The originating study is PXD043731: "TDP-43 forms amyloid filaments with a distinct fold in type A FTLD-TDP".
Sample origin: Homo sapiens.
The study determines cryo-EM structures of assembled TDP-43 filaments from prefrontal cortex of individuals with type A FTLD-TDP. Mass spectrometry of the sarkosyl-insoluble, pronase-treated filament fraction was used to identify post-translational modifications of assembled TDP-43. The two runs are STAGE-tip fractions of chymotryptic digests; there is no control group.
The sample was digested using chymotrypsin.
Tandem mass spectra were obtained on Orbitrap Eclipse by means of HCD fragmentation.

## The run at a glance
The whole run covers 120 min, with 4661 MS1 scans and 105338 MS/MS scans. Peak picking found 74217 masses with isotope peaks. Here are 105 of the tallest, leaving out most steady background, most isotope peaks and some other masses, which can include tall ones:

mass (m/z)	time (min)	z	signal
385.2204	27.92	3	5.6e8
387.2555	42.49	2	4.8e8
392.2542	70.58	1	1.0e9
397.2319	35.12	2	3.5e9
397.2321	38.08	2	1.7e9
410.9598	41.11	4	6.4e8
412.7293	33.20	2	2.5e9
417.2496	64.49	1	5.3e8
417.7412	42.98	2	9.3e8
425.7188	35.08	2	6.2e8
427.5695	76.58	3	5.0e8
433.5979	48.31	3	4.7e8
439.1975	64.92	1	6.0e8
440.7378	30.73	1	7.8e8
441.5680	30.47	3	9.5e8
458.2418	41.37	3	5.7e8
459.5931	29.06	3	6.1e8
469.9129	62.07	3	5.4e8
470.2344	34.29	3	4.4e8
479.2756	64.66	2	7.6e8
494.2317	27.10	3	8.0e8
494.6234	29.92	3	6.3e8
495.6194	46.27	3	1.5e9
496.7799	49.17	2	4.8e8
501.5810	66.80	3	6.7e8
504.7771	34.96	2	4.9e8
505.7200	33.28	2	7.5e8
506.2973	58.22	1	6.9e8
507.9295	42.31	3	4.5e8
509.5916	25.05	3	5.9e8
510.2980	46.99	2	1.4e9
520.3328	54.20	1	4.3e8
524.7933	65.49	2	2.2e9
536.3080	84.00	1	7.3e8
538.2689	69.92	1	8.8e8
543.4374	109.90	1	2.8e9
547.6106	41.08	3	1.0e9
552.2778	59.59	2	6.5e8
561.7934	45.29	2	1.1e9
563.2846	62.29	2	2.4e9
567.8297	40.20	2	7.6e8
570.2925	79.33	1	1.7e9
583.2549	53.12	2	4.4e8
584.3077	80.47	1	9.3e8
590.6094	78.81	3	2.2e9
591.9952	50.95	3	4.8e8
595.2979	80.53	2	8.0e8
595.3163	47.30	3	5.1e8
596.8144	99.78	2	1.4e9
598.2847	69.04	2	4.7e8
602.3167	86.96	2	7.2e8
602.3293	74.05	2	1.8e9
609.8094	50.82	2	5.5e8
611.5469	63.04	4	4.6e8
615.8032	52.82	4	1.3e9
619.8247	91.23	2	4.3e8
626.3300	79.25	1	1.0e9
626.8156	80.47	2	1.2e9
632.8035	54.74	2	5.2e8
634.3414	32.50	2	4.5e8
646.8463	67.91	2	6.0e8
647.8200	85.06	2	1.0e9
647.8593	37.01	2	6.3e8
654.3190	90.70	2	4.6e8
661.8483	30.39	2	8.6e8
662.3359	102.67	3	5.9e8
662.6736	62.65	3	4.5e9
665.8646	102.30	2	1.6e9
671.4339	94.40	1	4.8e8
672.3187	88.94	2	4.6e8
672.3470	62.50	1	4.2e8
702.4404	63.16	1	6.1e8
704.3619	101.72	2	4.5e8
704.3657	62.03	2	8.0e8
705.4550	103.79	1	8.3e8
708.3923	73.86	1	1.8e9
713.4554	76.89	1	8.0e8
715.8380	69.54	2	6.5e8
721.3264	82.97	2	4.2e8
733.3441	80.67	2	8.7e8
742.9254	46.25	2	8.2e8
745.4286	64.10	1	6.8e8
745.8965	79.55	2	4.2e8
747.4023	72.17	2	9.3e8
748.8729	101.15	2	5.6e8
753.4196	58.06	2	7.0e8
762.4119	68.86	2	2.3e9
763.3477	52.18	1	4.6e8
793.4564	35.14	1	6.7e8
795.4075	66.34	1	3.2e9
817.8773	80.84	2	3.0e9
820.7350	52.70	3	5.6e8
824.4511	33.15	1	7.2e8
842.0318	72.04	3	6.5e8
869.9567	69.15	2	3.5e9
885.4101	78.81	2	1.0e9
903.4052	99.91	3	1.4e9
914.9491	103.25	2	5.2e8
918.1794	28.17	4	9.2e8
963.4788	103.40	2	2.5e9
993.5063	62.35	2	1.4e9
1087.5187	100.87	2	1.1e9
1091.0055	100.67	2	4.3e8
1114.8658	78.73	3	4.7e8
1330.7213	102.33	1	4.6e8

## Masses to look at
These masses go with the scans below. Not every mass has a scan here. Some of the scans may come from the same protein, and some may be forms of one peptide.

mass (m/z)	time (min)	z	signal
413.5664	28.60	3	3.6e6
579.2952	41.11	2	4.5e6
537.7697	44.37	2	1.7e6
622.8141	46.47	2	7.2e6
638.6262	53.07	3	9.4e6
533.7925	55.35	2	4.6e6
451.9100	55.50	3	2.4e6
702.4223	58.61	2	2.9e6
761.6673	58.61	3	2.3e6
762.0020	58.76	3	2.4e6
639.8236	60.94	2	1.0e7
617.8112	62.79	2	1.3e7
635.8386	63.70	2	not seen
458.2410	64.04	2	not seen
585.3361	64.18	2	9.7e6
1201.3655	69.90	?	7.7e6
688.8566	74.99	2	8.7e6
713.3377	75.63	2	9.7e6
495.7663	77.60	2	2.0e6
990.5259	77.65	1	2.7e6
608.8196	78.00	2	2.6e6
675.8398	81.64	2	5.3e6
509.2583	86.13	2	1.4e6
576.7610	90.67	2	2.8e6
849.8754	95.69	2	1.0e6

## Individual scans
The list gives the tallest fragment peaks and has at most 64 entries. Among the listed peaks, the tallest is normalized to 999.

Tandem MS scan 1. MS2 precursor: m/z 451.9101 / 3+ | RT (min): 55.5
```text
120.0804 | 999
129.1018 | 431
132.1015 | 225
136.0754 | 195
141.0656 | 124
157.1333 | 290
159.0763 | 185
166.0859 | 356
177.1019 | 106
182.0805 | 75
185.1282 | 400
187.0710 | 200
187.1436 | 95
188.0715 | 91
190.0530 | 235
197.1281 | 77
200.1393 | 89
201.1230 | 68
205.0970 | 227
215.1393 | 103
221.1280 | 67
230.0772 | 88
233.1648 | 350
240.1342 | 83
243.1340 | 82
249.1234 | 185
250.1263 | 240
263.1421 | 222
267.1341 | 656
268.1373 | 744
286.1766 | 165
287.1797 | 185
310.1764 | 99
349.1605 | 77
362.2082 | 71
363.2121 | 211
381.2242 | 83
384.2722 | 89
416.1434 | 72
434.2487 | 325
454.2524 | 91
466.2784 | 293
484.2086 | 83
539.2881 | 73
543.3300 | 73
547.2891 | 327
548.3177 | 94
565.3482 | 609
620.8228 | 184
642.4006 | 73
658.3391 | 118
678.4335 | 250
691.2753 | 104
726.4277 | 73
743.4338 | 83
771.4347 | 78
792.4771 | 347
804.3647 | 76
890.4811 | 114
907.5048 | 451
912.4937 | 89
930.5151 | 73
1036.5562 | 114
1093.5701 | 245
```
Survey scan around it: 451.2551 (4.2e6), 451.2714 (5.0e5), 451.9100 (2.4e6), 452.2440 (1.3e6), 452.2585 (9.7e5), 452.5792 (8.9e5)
Fragment matches:
* 182.0805 = y1 +Y
* 310.1764 = y2 +K
* 466.2784 = y3 +R
* 565.3482 = y4 +V
* 678.4335 = y5 +I
* 792.4771 = y6 +N
* 907.5048 = y7 +D
* 454.2524 = y7++
* 1036.5562 = y8 +E
* 1093.5701 = y9 +G
* 547.2891 = y9++
* 620.8228 = y10++ +F
* 548.3177 = y4-NH3
* 890.4811 = y7-NH3
* 233.1648 = a2
* 384.2722 = int VRK
* 416.1434 = int GEDN
* 120.0804 = immonium F
* 136.0754 = immonium Y
Best hit: IFGEDNIVRKY - secure, 99%
Source protein: Voltage-dependent R-type calcium channel subunit alpha-1E (CACNA1E, Q15878)

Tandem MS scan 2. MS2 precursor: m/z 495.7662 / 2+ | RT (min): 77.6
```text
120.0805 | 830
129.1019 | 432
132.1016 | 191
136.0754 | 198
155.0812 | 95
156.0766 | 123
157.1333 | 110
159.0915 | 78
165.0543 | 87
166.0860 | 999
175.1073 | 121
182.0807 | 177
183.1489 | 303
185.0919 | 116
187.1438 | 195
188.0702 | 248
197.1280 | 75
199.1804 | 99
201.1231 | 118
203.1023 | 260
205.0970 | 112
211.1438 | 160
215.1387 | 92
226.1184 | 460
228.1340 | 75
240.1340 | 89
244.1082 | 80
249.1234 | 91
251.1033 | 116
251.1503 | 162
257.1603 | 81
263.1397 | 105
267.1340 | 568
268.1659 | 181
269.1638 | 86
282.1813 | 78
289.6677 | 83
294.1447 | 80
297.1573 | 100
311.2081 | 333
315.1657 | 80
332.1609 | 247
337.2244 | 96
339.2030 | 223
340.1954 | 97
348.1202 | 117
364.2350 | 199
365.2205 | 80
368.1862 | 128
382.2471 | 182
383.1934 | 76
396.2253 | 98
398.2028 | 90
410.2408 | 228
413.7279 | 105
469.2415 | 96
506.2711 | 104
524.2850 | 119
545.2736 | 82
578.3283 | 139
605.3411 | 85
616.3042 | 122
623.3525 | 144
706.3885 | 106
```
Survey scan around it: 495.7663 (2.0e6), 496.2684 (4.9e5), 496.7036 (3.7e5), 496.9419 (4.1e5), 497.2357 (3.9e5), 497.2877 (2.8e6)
Fragment matches:
* 166.0860 = y1 +F
* 267.1340 = y2 +T
* 368.1862 = y3 +T
* 226.1184 = b3 +AGP
* 339.2030 = b4 +L
* 410.2408 = b5 +A
* 524.2850 = b7 +GG
* 623.3525 = b8 +V
* 249.1234 = y2-H2O
* 506.2711 = b7-H2O
* 605.3411 = b8-H2O
* 706.3885 = b9-H2O
* 311.2081 = a4
* 382.2471 = a5
* 268.1659 = int GPL
* 282.1813 = int PLA
* 315.1657 = int GGVT
* 396.2253 = int PLAGG
* 120.0805 = immonium F
Best hit: AGPLAGGVTTF - secure, 99%
Source protein: Proto-oncogene tyrosine-protein kinase Src (SRC, P12931)

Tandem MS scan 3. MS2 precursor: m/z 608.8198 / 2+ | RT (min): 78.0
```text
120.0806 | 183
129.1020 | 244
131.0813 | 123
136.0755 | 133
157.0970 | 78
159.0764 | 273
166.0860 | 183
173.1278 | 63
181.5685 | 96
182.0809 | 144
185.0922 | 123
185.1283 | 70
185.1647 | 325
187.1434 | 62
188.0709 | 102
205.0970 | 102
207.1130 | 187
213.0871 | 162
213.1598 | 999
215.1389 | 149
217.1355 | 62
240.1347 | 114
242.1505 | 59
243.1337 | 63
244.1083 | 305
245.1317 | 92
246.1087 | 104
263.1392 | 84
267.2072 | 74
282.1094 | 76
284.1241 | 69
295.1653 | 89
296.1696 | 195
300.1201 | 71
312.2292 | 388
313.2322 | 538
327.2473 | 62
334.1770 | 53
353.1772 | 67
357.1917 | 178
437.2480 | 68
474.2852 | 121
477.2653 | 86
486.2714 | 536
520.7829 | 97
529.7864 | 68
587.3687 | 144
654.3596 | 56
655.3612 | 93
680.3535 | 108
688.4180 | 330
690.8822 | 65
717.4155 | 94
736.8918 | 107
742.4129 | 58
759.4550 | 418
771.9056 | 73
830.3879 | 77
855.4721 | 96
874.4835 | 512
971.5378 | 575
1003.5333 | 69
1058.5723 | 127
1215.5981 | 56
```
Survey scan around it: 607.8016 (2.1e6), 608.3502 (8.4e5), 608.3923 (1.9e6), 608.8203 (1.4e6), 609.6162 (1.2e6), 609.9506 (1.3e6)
Fragment matches:
* 205.0970 = y1 +W
* 474.2852 = y3 +RI
* 587.3687 = y4 +I
* 688.4180 = y5 +T
* 759.4550 = y6 +A
* 874.4835 = y7 +D
* 971.5378 = y8 +P
* 486.2714 = y8++
* 1058.5723 = y9 +S
* 529.7864 = y9++
* 159.0764 = b2 +SA
* 246.1087 = b3 +S
* 477.2653 = y8-H2O++
* 520.7829 = y9-H2O++
* 131.0813 = a2
* 282.1094 = int SPD-H2O
* 284.1241 = int PDA
* 300.1201 = int SPD
* 654.3596 = int PDATIR
Best hit: SASPDATIRIW - secure, 99%
Source protein: Pre-mRNA-processing factor 19 (PRPF19, Q9UMS4)

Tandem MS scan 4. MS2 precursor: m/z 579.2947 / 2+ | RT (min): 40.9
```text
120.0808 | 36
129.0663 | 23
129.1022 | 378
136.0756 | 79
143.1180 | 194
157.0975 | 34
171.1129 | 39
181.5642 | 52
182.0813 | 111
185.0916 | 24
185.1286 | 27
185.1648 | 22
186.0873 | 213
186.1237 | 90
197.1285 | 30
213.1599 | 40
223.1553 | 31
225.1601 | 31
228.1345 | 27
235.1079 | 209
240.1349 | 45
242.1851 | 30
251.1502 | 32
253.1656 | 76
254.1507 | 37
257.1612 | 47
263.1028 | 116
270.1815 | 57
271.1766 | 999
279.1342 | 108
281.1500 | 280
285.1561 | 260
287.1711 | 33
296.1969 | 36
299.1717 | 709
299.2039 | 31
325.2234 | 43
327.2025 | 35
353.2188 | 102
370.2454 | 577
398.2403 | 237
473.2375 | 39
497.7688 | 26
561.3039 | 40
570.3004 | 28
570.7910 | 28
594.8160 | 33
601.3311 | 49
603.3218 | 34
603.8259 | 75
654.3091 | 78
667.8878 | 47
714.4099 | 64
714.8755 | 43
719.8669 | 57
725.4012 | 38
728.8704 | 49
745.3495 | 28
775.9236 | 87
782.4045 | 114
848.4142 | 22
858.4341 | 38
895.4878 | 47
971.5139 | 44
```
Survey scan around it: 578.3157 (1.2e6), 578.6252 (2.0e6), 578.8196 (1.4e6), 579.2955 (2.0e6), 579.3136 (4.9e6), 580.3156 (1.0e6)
Fragment matches:
* 182.0813 = y1 +Y
* 654.3091 = y6
* 782.4045 = y7 +K
* 895.4878 = y8 +L
* 263.1028 = b2 +DF
* 561.3039 = b5 +LKG
* 848.4142 = b8 +ETG
* 235.1079 = a2
* 120.0808 = immonium F
* 136.0756 = immonium Y
Best hit: DFLKGETGKY - secure, 99%
Source protein: Proto-oncogene tyrosine-protein kinase Src (SRC, P12931)

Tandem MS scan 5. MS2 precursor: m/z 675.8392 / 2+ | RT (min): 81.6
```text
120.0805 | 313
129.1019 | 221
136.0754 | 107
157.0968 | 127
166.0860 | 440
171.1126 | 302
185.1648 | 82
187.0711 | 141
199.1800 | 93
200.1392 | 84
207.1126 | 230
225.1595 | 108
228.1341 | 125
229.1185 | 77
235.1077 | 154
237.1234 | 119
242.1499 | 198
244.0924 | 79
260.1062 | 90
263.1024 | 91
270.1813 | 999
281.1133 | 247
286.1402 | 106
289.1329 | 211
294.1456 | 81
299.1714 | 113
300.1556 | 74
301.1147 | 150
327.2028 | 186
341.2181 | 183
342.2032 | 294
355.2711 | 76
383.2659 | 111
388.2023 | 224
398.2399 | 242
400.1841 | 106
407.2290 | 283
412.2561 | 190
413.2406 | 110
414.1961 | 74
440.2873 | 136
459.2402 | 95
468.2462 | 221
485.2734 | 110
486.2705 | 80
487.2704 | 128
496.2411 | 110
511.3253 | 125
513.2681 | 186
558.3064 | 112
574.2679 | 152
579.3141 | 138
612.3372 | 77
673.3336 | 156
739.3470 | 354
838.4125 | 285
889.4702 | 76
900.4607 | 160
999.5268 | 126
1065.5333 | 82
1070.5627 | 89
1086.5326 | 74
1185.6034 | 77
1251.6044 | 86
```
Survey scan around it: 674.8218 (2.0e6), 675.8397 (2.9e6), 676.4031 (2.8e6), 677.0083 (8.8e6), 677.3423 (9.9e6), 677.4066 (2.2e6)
Fragment matches:
* 166.0860 = y1 +F
* 281.1133 = y2 +D
* 579.3141 = y5 +KVA
* 739.3470 = y6 +C[Carbamidomethyl]
* 838.4125 = y7 +V
* 1065.5333 = y9 +NL
* 1251.6044 = y11 +GE
* 157.0968 = b2 +VG
* 286.1402 = b3 +E
* 400.1841 = b4 +N
* 513.2681 = b5 +L
* 612.3372 = b6 +V
* 900.4607 = b8 +C[Carbamidomethyl]K
* 999.5268 = b9 +V
* 1070.5627 = b10 +A
* 1185.6034 = b11 +D
* 263.1024 = y2-H2O
* 496.2411 = b5-NH3
* 129.1019 = a2
* 485.2734 = a5
* 301.1147 = int GEN
* 327.2028 = int NLV
* 388.2023 = int VC[Carbamidomethyl]K
* 414.1961 = int GENL
* 459.2402 = int C[Carbamidomethyl]KVA
* 487.2704 = int VC[Carbamidomethyl]KV
* 120.0805 = immonium F
Best hit: VGENLVC[Carbamidomethyl]KVADF - secure, 99%
Source protein: Proto-oncogene tyrosine-protein kinase Src (SRC, P12931)

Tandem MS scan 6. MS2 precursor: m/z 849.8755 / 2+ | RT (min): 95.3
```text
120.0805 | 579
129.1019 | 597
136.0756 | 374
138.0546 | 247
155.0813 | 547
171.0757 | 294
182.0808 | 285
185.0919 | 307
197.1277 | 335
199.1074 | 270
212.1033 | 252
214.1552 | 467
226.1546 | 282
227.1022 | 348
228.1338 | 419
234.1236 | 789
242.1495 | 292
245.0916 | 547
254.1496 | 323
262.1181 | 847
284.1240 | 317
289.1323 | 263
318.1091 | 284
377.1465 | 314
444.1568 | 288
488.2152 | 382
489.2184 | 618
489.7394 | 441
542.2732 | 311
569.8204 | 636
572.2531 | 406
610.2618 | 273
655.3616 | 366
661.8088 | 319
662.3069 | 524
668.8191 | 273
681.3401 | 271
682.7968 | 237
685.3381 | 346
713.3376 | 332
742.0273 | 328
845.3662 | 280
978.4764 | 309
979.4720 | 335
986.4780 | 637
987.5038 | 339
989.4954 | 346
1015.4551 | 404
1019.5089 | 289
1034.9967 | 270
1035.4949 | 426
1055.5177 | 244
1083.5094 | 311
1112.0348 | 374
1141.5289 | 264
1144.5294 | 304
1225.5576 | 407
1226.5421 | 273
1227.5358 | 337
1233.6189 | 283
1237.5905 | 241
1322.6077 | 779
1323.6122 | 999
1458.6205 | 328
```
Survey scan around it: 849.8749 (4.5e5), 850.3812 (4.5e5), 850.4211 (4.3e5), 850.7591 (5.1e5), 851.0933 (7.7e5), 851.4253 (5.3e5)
Fragment matches:
* 182.0808 = y1 +Y
* 610.2618 = y4 +HQY
* 1225.5576 = y9
* 1322.6077 = y10 +P
* 661.8088 = y10++
* 262.1181 = b2 +NF
* 377.1465 = b3 +D
* 1226.5421 = b10
* 245.0916 = b2-NH3
* 234.1236 = a2
* 120.0805 = immonium F
* 136.0756 = immonium Y
* 1227.5358 = b10 isotope
* 1323.6122 = y10 isotope
Best hit: NFDPPIEEFHQYY - secure, 99%
Source protein: Prenylcysteine oxidase 1 (PCYOX1, Q9UHG3)

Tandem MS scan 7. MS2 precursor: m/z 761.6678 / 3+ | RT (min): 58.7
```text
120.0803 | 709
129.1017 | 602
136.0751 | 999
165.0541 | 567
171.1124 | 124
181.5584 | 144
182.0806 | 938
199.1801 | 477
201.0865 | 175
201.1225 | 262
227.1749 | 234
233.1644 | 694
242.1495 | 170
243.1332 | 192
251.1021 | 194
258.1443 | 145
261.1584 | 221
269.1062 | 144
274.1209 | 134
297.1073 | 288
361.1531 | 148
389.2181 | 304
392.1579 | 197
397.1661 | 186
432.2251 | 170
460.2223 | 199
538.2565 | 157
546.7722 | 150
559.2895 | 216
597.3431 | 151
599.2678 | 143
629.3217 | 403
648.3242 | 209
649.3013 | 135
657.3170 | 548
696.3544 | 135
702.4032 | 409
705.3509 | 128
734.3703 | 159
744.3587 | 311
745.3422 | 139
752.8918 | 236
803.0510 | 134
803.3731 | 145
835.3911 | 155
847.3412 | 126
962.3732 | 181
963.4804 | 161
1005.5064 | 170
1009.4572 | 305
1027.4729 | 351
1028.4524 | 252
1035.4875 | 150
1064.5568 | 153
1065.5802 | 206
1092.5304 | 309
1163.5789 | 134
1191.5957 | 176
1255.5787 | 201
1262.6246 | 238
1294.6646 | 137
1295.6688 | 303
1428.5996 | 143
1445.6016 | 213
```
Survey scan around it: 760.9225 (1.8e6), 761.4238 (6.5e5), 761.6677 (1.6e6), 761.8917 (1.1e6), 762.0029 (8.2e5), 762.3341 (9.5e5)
Fragment matches:
* 182.0806 = y1 +Y
* 297.1073 = y2 +D
* 261.1584 = b2 +FL
* 389.2181 = b3 +Q
* 657.3170 = b5 +MH
* 1027.4729 = b9
* 1255.5787 = b11 +ID
* 1009.4572 = b9-H2O
* 233.1644 = a2
* 629.3217 = a5
* 397.1661 = int QMH
* 599.2678 = int PDGTID
* 120.0803 = immonium F
* 136.0751 = immonium Y
Best hit: FLQMHPDGTIDGTKDENSDY - probable, 90%
Source protein: Fibroblast growth factor 12 (FGF12, P61328)

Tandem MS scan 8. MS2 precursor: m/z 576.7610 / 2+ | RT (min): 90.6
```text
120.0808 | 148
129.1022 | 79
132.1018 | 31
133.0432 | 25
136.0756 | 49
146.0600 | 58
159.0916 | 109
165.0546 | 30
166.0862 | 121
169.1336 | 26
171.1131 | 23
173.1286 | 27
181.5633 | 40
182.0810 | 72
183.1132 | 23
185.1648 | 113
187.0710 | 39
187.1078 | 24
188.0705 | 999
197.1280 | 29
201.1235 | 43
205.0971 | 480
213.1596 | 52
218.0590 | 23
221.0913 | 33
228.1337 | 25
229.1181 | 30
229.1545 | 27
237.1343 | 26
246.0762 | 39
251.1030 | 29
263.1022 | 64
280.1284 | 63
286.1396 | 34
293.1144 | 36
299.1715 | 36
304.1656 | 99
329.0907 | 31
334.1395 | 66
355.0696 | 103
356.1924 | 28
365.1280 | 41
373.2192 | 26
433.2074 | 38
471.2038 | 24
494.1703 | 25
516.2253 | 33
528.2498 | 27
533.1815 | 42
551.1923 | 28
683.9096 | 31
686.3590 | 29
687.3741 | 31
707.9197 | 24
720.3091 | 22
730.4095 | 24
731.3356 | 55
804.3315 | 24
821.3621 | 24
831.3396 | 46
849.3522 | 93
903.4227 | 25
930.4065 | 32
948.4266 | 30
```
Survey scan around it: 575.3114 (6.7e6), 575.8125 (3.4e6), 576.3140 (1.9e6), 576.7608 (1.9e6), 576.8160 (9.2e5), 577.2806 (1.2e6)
Fragment matches:
* 205.0971 = y1 +W
* 304.1656 = y2 +V
* 433.2074 = y3 +E
* 171.1131 = b2 +LG
* 299.1715 = b3 +Q
* 356.1924 = b4 +G
* 516.2253 = b5 +C[Carbamidomethyl]
* 720.3091 = b7 +FG
* 849.3522 = b8 +E
* 948.4266 = b9 +V
* 831.3396 = b8-H2O
* 930.4065 = b9-H2O
* 821.3621 = a8
* 286.1396 = int GEV
* 334.1395 = int FGE
* 365.1280 = int GC[Carbamidomethyl]F
* 494.1703 = int C[Carbamidomethyl]FGE
* 120.0808 = immonium F
* 133.0432 = immonium C(cam)
* 159.0916 = immonium W
Best hit: LGQGC[Carbamidomethyl]FGEVW - secure, 99%
Source protein: Proto-oncogene tyrosine-protein kinase Src (SRC, P12931) (or a close relative)

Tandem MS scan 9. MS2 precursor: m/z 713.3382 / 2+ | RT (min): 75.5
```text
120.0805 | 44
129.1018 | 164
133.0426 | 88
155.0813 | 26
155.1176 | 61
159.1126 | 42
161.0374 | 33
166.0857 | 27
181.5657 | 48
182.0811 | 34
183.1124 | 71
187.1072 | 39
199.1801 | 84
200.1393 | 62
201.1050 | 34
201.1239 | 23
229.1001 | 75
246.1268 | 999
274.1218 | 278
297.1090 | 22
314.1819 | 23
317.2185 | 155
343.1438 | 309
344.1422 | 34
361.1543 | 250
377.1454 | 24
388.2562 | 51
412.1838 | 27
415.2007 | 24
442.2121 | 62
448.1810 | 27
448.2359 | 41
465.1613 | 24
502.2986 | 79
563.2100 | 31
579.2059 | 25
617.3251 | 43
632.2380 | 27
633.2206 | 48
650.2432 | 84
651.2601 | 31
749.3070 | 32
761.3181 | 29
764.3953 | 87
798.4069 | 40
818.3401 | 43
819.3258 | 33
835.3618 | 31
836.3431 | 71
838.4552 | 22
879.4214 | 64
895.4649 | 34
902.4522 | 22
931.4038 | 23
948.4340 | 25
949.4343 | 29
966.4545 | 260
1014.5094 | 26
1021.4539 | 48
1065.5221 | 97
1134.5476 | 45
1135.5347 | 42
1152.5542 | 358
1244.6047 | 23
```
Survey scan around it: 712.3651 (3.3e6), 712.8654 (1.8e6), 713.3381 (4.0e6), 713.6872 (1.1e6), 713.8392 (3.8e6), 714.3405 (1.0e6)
Fragment matches:
* 317.2185 = y3 +KGL
* 388.2562 = y4 +A
* 502.2986 = y5 +N
* 617.3251 = y6 +D
* 764.3953 = y7 +F
* 879.4214 = y8 +D
* 966.4545 = y9 +S
* 1065.5221 = y10 +V
* 1152.5542 = y11 +S
* 274.1218 = b2 +C[Carbamidomethyl]L
* 361.1543 = b3 +S
* 948.4340 = y9-H2O
* 949.4343 = y9-NH3
* 1134.5476 = y11-H2O
* 1135.5347 = y11-NH3
* 343.1438 = b3-H2O
* 442.2121 = b4-H2O
* 133.0426 = a1
* 246.1268 = a2
* 159.1126 = int SV-CO
* 183.1124 = int LS-H2O
* 187.1072 = int SV
* 200.1393 = int AK
* 201.1239 = int LS
* 314.1819 = int NAK
* 377.1454 = int FDN
* 448.1810 = int FDNA
* 465.1613 = int SDFD
* 120.0805 = immonium F
Best hit: C[Carbamidomethyl]LSVSDFDNAKGL - secure, 99%
Source protein: Proto-oncogene tyrosine-protein kinase Src (SRC, P12931)

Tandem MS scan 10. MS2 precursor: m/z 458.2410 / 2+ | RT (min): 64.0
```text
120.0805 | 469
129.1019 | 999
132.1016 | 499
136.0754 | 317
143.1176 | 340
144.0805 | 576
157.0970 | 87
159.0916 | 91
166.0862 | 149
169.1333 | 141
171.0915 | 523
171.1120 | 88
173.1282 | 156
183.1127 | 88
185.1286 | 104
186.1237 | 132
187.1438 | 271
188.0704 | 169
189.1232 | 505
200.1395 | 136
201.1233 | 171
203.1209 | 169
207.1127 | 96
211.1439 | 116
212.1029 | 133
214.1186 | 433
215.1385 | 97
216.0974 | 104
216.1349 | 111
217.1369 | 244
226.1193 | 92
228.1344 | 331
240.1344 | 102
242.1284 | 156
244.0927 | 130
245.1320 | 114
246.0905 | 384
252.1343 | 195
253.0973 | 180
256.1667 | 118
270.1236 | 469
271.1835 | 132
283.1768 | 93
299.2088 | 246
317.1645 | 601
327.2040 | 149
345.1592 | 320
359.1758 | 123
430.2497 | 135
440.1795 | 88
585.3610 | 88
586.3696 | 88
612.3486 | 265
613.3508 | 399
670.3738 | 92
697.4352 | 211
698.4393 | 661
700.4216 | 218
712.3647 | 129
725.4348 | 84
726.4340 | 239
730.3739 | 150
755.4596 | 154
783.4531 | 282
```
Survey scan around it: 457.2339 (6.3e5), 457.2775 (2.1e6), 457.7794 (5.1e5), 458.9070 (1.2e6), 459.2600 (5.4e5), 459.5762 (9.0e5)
Fragment matches: no ion series assigned
Best hit: unassigned

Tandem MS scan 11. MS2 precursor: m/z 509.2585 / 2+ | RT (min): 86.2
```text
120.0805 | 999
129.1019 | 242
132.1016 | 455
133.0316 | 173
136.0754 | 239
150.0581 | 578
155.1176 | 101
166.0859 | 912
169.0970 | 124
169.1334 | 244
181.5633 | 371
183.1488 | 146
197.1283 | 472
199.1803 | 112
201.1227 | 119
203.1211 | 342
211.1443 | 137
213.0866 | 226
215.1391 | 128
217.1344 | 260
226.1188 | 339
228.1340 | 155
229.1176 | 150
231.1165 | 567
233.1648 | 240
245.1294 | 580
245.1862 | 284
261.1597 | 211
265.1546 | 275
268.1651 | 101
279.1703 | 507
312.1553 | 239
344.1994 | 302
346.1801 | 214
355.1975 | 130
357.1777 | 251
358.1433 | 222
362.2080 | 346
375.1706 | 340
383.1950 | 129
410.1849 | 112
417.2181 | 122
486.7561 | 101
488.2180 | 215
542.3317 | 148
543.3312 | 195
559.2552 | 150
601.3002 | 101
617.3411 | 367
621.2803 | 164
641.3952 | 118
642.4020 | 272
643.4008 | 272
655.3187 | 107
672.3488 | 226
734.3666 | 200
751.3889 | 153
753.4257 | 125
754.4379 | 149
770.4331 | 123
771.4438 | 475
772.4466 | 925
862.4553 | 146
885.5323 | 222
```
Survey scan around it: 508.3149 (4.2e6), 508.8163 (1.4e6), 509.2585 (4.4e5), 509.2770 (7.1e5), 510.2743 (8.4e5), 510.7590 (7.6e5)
Fragment matches:
* 150.0581 = y1 +M
* 346.1801 = y3 +PV
* 417.2181 = y4 +A
* 228.1340 = b2 +LN
* 357.1777 = b3 +E
* 488.2180 = b4 +M
* 601.3002 = b5 +I
* 672.3488 = b6 +A
* 231.1165 = y2-H2O
* 655.3187 = b6-NH3
* 751.3889 = b7-H2O
Best hit: LNEMIAPVM - probable, 90%
Source protein: Prenylcysteine oxidase 1 (PCYOX1, Q9UHG3)

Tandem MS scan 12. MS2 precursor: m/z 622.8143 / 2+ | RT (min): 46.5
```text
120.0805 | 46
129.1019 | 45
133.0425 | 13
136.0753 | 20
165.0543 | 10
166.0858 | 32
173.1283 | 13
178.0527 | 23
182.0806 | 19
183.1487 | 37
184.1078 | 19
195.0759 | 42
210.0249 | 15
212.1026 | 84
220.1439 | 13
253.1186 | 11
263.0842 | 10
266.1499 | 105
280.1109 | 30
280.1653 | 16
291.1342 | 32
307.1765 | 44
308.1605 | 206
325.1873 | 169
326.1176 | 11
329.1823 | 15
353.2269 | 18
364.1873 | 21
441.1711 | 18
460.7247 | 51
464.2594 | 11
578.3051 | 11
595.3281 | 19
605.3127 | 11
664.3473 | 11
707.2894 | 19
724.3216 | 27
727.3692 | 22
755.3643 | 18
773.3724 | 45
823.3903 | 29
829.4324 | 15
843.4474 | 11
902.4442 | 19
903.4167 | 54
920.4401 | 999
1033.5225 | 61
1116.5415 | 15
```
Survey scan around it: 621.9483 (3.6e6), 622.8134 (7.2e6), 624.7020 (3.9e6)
Fragment matches:
* 166.0858 = y1 +F
* 326.1176 = y2 +C[Carbamidomethyl]
* 724.3216 = y5 +RQN
* 823.3903 = y6 +V
* 920.4401 = y7 +P
* 460.7247 = y7++
* 1033.5225 = y8 +I
* 212.1026 = b2 +NP
* 325.1873 = b3 +I
* 707.2894 = y5-NH3
* 903.4167 = y7-NH3
* 195.0759 = b2-NH3
* 307.1765 = b3-H2O
* 308.1605 = b3-NH3
* 184.1078 = a2
* 353.2269 = int PVR
* 595.3281 = int PVRQN
* 755.3643 = int PVRQNC[Carbamidomethyl]
* 120.0805 = immonium F
* 133.0425 = immonium C(cam)
Best hit: NPIPVRQNC[Carbamidomethyl]F - secure, 99%
Source protein: Voltage-dependent R-type calcium channel subunit alpha-1E (CACNA1E, Q15878)

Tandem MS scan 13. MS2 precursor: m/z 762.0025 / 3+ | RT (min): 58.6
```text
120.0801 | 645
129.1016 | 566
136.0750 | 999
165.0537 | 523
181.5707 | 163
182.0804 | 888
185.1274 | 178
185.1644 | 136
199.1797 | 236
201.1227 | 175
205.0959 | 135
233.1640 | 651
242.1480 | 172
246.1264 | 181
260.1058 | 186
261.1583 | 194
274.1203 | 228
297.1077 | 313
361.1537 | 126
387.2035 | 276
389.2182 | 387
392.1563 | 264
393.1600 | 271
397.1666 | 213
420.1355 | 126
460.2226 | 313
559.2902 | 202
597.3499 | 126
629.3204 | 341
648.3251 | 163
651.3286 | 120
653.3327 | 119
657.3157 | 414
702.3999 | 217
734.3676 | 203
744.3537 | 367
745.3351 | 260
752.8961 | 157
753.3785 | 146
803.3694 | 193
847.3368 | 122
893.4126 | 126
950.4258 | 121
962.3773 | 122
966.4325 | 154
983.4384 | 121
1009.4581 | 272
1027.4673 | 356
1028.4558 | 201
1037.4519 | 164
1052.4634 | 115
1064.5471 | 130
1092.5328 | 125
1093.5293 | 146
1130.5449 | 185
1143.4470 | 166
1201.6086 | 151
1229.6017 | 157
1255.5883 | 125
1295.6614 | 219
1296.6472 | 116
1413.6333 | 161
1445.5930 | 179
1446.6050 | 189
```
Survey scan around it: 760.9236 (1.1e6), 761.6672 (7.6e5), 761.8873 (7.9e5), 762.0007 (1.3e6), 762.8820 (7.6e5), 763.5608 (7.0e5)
Fragment matches:
* 182.0804 = y1 +Y
* 297.1077 = y2 +D
* 1143.4470 = y10
* 261.1583 = b2 +FL
* 389.2182 = b3 +Q
* 657.3157 = b5 +MH
* 1027.4673 = b9
* 1255.5883 = b11 +ID
* 1413.6333 = b13 +GT
* 893.4126 = b16++ +KDE
* 950.4258 = b17++ +N
* 1009.4581 = b9-H2O
* 233.1640 = a2
* 629.3204 = a5
* 397.1666 = int QMH
* 120.0801 = immonium F
* 136.0750 = immonium Y
Best hit: FLQMHPDGTIDGTKDENSDY with an M+1 precursor - secure, 99%
Source protein: Fibroblast growth factor 12 (FGF12, P61328)

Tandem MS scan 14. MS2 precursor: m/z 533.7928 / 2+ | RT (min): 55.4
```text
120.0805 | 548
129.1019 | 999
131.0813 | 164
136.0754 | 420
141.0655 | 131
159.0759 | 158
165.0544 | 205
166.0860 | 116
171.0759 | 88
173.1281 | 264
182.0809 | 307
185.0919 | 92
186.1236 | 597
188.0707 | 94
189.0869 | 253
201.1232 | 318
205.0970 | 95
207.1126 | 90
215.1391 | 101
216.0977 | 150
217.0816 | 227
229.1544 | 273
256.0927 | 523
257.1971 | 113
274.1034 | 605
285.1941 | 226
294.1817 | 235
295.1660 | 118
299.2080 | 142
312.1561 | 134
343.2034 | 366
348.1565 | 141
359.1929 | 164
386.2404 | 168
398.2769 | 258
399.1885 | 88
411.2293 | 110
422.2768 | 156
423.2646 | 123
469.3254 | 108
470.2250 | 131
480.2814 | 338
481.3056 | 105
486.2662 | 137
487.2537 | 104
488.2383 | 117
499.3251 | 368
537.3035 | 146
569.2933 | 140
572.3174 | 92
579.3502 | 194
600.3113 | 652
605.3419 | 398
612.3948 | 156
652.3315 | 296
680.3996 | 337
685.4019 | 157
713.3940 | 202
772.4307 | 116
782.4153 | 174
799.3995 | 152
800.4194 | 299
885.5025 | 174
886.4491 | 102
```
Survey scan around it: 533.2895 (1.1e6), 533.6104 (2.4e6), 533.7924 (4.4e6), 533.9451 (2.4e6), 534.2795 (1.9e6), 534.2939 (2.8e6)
Fragment matches:
* 182.0809 = y1 +Y
* 295.1660 = y2 +I
* 423.2646 = y3 +K
* 480.2814 = y4 +G
* 579.3502 = y5 +V
* 680.3996 = y6 +T
* 159.0759 = b2 +AS
* 274.1034 = b3 +D
* 488.2383 = b5 +LT
* 772.4307 = b8 +VGK
* 885.5025 = b9 +I
* 141.0655 = b2-H2O
* 256.0927 = b3-H2O
* 470.2250 = b5-H2O
* 569.2933 = b6-H2O
* 131.0813 = a2
* 285.1941 = int VGK
* 299.2080 = int GKI
* 386.2404 = int TVGK
* 398.2769 = int VGKI
* 136.0754 = immonium Y
Best hit: ASDLTVGKIY - secure, 99%
Source protein: Voltage-dependent R-type calcium channel subunit alpha-1E (CACNA1E, Q15878)

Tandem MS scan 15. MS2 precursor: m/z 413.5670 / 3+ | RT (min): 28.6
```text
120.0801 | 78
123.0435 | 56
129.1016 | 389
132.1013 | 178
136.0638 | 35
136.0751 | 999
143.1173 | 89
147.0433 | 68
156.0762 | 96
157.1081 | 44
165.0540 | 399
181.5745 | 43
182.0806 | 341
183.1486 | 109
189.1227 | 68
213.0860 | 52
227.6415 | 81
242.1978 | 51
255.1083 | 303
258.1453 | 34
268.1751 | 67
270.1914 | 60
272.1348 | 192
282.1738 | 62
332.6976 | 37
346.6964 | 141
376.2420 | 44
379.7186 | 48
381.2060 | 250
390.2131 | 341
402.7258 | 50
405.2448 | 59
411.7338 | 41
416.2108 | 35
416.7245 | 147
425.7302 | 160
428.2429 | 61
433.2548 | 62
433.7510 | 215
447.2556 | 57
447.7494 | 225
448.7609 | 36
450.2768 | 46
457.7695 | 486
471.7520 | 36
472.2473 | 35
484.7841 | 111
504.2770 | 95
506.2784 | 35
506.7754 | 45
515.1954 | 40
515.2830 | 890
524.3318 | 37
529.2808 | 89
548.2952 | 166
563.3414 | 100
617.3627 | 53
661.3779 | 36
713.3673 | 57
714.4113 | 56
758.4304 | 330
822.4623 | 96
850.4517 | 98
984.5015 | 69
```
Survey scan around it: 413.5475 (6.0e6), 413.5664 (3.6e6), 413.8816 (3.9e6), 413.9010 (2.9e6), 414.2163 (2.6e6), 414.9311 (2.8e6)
Fragment matches:
* 132.1013 = y1 +L
* 189.1227 = y2 +G
* 563.3414 = b5
* 282.1738 = b5++
* 346.6964 = b6++ +E
* 390.2131 = b7++ +S
* 850.4517 = b8 +A
* 425.7302 = b8++
* 381.2060 = b7-H2O++
* 416.7245 = b8-H2O++
* 822.4623 = a8
Best hit: VVRAHESAVTGL - secure, 99%
Source protein: Pre-mRNA-processing factor 19 (PRPF19, Q9UMS4)

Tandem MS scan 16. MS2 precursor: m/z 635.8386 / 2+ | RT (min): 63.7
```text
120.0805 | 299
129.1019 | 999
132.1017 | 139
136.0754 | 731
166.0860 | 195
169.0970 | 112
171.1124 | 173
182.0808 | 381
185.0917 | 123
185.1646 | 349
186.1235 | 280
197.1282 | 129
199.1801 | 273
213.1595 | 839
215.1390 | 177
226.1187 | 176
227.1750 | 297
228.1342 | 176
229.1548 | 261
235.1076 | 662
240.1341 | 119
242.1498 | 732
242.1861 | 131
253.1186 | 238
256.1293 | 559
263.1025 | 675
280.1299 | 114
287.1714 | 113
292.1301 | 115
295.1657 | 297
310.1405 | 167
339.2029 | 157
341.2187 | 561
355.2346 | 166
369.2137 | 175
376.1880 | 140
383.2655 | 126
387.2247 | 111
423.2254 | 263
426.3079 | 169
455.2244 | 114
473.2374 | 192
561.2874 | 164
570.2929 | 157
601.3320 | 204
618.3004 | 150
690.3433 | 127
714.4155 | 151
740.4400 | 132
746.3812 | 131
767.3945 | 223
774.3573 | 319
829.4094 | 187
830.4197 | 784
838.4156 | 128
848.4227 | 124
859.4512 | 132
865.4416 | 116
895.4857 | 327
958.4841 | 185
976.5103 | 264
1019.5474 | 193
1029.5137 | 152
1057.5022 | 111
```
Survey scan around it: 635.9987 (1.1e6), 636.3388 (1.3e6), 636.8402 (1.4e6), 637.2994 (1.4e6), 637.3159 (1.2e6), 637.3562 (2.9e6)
Compared with scan 4, this peptide measures about 113.09 Da heavier. Shared peaks include that scan's b2 and b8. Moved by the same mass: that scan's y1 to 295.1657 (y2 here), y6 to 767.3945 (y7 here), y7 to 895.4857 (y8 here).
Fragment matches:
* 132.1017 = y1 +L
* 295.1657 = y2 +Y
* 767.3945 = y7
* 895.4857 = y8 +K
* 263.1025 = b2 +DF
* 376.1880 = b3 +L
* 690.3433 = b6 +KGE
* 848.4227 = b8 +TG
* 976.5103 = b9 +K
* 570.2929 = b10++ +Y
* 774.3573 = b7-NH3
* 561.2874 = b10-H2O++
* 235.1076 = a2
* 287.1714 = int TGK
* 120.0805 = immonium F
* 136.0754 = immonium Y
Best hit: DFLKGETGKYL - probable, 95%
Source protein: Proto-oncogene tyrosine-protein kinase Src (SRC, P12931)

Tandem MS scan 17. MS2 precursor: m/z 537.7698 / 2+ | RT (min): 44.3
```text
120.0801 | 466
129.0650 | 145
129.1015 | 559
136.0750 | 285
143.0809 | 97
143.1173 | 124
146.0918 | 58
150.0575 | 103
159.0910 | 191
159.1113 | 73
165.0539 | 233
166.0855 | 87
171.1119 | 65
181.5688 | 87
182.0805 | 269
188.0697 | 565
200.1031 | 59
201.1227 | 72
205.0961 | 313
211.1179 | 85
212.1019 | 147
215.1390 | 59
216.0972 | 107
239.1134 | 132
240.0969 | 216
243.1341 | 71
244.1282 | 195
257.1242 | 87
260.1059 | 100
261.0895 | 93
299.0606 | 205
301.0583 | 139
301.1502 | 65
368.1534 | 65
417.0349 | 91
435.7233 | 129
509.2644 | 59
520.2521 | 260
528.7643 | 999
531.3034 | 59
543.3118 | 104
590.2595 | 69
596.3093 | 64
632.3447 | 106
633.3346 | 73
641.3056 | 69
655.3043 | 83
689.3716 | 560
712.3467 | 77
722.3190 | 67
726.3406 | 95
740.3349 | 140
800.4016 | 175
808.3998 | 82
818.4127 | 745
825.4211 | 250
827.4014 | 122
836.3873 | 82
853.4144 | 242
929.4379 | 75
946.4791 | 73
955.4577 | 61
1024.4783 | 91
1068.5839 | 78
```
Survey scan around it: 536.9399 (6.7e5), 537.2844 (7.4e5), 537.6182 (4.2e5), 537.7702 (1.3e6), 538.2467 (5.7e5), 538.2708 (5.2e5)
Fragment matches:
* 205.0961 = y1 +W
* 531.3034 = y4 +RGL
* 632.3447 = y5 +T
* 689.3716 = y6 +G
* 818.4127 = y7 +E
* 946.4791 = y8 +Q
* 257.1242 = b2 +QQ
* 435.7233 = b8++
* 800.4016 = y7-H2O
* 929.4379 = y8-NH3
* 239.1134 = b2-H2O
* 240.0969 = b2-NH3
* 368.1534 = b3-H2O
* 740.3349 = b7-NH3
* 853.4144 = b8-NH3
* 528.7643 = precursor-H2O++
* 159.0910 = immonium W
Best hit: QQEGTRGLW - secure, 99%
Source protein: Kidney mitochondrial carrier protein 1 (SLC25A30, Q5SVS4) (or a close relative)

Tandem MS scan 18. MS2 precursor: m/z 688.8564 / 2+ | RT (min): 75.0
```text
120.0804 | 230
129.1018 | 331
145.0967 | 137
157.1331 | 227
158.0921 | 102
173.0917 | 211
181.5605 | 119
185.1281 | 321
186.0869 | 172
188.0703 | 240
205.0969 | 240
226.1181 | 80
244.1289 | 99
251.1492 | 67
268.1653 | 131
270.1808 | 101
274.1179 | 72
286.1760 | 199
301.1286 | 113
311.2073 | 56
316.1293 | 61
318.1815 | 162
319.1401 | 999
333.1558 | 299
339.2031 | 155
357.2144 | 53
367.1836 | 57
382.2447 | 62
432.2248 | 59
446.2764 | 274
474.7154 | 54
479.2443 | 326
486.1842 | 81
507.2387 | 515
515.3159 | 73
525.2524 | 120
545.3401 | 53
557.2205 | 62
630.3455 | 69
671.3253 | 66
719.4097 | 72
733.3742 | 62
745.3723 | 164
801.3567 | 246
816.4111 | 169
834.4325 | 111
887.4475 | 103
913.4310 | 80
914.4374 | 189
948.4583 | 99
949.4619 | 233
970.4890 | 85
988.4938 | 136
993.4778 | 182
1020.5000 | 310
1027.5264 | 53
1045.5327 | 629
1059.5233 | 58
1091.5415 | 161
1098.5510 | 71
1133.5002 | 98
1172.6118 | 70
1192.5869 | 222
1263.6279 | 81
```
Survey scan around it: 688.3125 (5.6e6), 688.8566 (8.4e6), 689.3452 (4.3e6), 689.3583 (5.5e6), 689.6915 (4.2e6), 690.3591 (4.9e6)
Fragment matches:
* 205.0969 = y1 +W
* 318.1815 = y2 +L
* 446.2764 = y3 +K
* 545.3401 = y4 +V
* 719.4097 = y6 +SS
* 834.4325 = y7 +D
* 949.4619 = y8 +D
* 1020.5000 = y9 +A
* 1091.5415 = y10 +A
* 1192.5869 = y11 +T
* 1263.6279 = y12 +A
* 185.1281 = b2 +LA
* 286.1760 = b3 +T
* 357.2144 = b4 +A
* 1059.5233 = b11
* 1172.6118 = b12 +L
* 268.1653 = b3-H2O
* 339.2031 = b4-H2O
* 913.4310 = b10-H2O
* 157.1331 = a2
* 226.1181 = int ATA-H2O
* 244.1289 = int ATA
Best hit: LATAADDSSVKLW - secure, 99%
Source protein: Pre-mRNA-processing factor 19 (PRPF19, Q9UMS4)

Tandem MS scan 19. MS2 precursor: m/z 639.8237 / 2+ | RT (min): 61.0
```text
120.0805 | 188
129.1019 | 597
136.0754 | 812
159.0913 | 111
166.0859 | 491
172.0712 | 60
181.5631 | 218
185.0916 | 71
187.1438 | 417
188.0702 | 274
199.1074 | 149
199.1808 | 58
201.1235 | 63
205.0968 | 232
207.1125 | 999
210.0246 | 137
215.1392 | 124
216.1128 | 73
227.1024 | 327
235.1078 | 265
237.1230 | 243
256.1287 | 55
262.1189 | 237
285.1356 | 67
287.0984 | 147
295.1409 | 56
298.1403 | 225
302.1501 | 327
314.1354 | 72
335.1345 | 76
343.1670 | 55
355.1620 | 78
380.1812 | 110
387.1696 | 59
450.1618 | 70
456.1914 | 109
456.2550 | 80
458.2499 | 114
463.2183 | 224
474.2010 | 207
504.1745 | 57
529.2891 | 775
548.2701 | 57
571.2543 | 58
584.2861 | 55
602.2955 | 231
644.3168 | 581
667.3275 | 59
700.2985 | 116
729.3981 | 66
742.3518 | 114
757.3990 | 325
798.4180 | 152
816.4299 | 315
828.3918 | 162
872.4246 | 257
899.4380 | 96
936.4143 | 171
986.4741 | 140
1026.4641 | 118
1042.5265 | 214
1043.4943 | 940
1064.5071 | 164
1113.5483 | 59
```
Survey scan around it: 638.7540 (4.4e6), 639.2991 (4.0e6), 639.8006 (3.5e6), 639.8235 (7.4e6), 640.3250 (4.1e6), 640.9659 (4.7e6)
Fragment matches:
* 166.0859 = y1 +F
* 237.1230 = y2 +A
* 463.2183 = y4 +PE
* 936.4143 = y9
* 1064.5071 = y10 +K
* 215.1392 = b2 +TL
* 729.3981 = b7
* 816.4299 = b8 +S
* 1042.5265 = b10 +PE
* 1113.5483 = b11 +A
* 798.4180 = b8-H2O
* 187.1438 = a2
* 256.1287 = int PGT
* 298.1403 = int PEA
* 314.1354 = int SPE
* 387.1696 = int PGTM
* 474.2010 = int PGTMS
* 571.2543 = int PGTMSP
* 120.0805 = immonium F
Best hit: TLKPGTMSPEAF - secure, 99%
Source protein: Proto-oncogene tyrosine-protein kinase Src (SRC, P12931)

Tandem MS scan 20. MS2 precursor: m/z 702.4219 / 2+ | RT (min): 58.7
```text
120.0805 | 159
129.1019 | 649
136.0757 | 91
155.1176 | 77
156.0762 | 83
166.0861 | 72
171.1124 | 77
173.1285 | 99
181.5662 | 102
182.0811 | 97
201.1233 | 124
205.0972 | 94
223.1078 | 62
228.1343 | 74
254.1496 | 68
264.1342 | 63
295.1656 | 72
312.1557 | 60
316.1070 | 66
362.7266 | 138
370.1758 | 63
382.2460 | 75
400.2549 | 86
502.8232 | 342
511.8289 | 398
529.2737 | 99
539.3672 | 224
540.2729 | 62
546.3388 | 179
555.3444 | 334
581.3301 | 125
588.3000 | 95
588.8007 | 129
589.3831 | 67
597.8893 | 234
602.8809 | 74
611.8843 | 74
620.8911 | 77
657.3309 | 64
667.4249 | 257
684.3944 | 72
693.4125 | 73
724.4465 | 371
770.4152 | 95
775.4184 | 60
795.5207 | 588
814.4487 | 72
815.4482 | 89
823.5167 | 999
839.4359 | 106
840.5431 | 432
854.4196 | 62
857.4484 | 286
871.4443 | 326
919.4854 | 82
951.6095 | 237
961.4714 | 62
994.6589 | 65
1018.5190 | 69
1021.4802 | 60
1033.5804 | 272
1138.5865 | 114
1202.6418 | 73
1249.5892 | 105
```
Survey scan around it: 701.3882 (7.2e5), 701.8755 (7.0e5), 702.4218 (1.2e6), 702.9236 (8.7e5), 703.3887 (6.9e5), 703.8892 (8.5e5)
Fragment matches:
* 182.0811 = y1 +Y
* 295.1656 = y2 +L
* 581.3301 = y5 +KAS
* 539.3672 = b5
* 667.4249 = b6 +Q
* 724.4465 = b7 +G
* 362.7266 = b7++
* 823.5167 = b8 +V
* 951.6095 = b9 +K
* 511.8289 = b10++ +A
* 555.3444 = b11++ +S
* 611.8843 = b12++ +L
* 502.8232 = b10-H2O++
* 546.3388 = b11-H2O++
* 602.8809 = b12-H2O++
* 795.5207 = a8
* 693.4125 = precursor-H2O++
* 171.1124 = int VA
* 173.1285 = int SL-CO
* 201.1233 = int SL
* 400.2549 = int KASL
* 136.0757 = immonium Y
Best hit: RVVAIQGVKASLY - favoured, 80%; alternatively RVVAIQGVKTGLY - outside chance, 20%
Source protein: Fibroblast growth factor 12 (FGF12, P61328), if the peptide is right

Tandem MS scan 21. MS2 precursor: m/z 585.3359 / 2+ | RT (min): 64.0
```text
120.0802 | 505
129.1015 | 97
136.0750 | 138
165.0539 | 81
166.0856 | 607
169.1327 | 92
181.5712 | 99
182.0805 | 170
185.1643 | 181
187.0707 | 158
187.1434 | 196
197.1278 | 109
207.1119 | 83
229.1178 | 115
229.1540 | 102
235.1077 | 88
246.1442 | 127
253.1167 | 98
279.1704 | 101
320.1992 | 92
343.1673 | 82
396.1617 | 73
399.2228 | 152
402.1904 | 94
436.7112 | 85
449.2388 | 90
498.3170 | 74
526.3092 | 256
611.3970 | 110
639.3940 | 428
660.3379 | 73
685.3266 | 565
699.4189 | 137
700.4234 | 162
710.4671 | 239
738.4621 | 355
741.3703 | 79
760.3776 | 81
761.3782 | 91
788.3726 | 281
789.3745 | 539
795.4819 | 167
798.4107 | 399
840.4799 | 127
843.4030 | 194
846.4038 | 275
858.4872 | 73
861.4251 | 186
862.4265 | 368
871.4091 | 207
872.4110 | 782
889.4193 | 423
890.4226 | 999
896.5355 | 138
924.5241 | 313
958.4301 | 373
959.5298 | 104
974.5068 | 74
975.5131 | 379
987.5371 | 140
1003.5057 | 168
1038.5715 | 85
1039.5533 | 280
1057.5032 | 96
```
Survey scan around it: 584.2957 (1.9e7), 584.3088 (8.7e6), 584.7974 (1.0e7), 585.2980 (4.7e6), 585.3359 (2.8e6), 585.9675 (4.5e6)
Fragment matches:
* 246.1442 = y2 +NL
* 526.3092 = b5
* 639.3940 = b6 +L
* 320.1992 = b6++
* 738.4621 = b7 +V
* 795.4819 = b8 +G
* 924.5241 = b9 +E
* 1038.5715 = b10 +N
* 229.1178 = y2-NH3
* 498.3170 = a5
* 611.3970 = a6
* 710.4671 = a7
* 896.5355 = a9
Best hit: RAANILVGENL - probable, 90%
Source protein: Proto-oncogene tyrosine-protein kinase Src (SRC, P12931) (or a close relative)

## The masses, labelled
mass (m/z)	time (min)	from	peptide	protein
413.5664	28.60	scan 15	VVRAHESAVTGL	PRPF19
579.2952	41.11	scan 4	DFLKGETGKY	SRC
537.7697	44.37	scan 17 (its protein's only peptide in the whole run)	QQEGTRGLW	SLC25A30 (or a close relative) (rests on one peptide)
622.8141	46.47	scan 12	NPIPVRQNC[Carbamidomethyl]F	CACNA1E
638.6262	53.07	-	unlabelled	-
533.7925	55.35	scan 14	ASDLTVGKIY	CACNA1E
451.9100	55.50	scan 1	IFGEDNIVRKY	CACNA1E
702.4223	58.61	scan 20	RVVAIQGVKASLY (uncertain)	FGF12, if the peptide is right
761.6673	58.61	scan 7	FLQMHPDGTIDGTKDENSDY	FGF12
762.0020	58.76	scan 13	FLQMHPDGTIDGTKDENSDY with an M+1 precursor	FGF12
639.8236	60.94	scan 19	TLKPGTMSPEAF	SRC
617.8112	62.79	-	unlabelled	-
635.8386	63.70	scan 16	DFLKGETGKYL	SRC
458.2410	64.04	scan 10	unlabelled	-
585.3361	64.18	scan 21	RAANILVGENL	SRC (or a close relative)
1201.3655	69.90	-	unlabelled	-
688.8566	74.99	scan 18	LATAADDSSVKLW	PRPF19
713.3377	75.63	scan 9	C[Carbamidomethyl]LSVSDFDNAKGL	SRC
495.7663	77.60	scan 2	AGPLAGGVTTF	SRC
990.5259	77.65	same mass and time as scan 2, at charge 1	AGPLAGGVTTF	SRC
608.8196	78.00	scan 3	SASPDATIRIW	PRPF19
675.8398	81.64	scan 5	VGENLVC[Carbamidomethyl]KVADF	SRC
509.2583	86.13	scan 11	LNEMIAPVM	PCYOX1
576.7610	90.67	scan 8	LGQGC[Carbamidomethyl]FGEVW	SRC (or a close relative)
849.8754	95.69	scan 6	NFDPPIEEFHQYY	PCYOX1

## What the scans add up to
- Scans 1, 12 and 14: 3 peptides of Voltage-dependent R-type calcium channel subunit alpha-1E (CACNA1E, Q15878). These scans cover residues 54-63, 71-81 and 1860-1869 of its 2313 residues.
- Scans 2, 4, 5, 8, 9, 16, 19 and 21: 8 peptides of Proto-oncogene tyrosine-protein kinase Src (SRC, P12931). These scans cover residues 79-89, 188-200, 276-285, 299-310, 351-361 and 391-408 of its 536 residues. 2 of the peptides could also come from a close relative.
- Scans 3, 15 and 18: 3 peptides of Pre-mRNA-processing factor 19 (PRPF19, Q9UMS4). These scans cover residues 281-291, 301-312 and 407-419 of its 504 residues.
- Scans 6 and 11: 2 peptides of Prenylcysteine oxidase 1 (PCYOX1, Q9UHG3). These scans cover residues 213-221 and 328-340 of its 505 residues.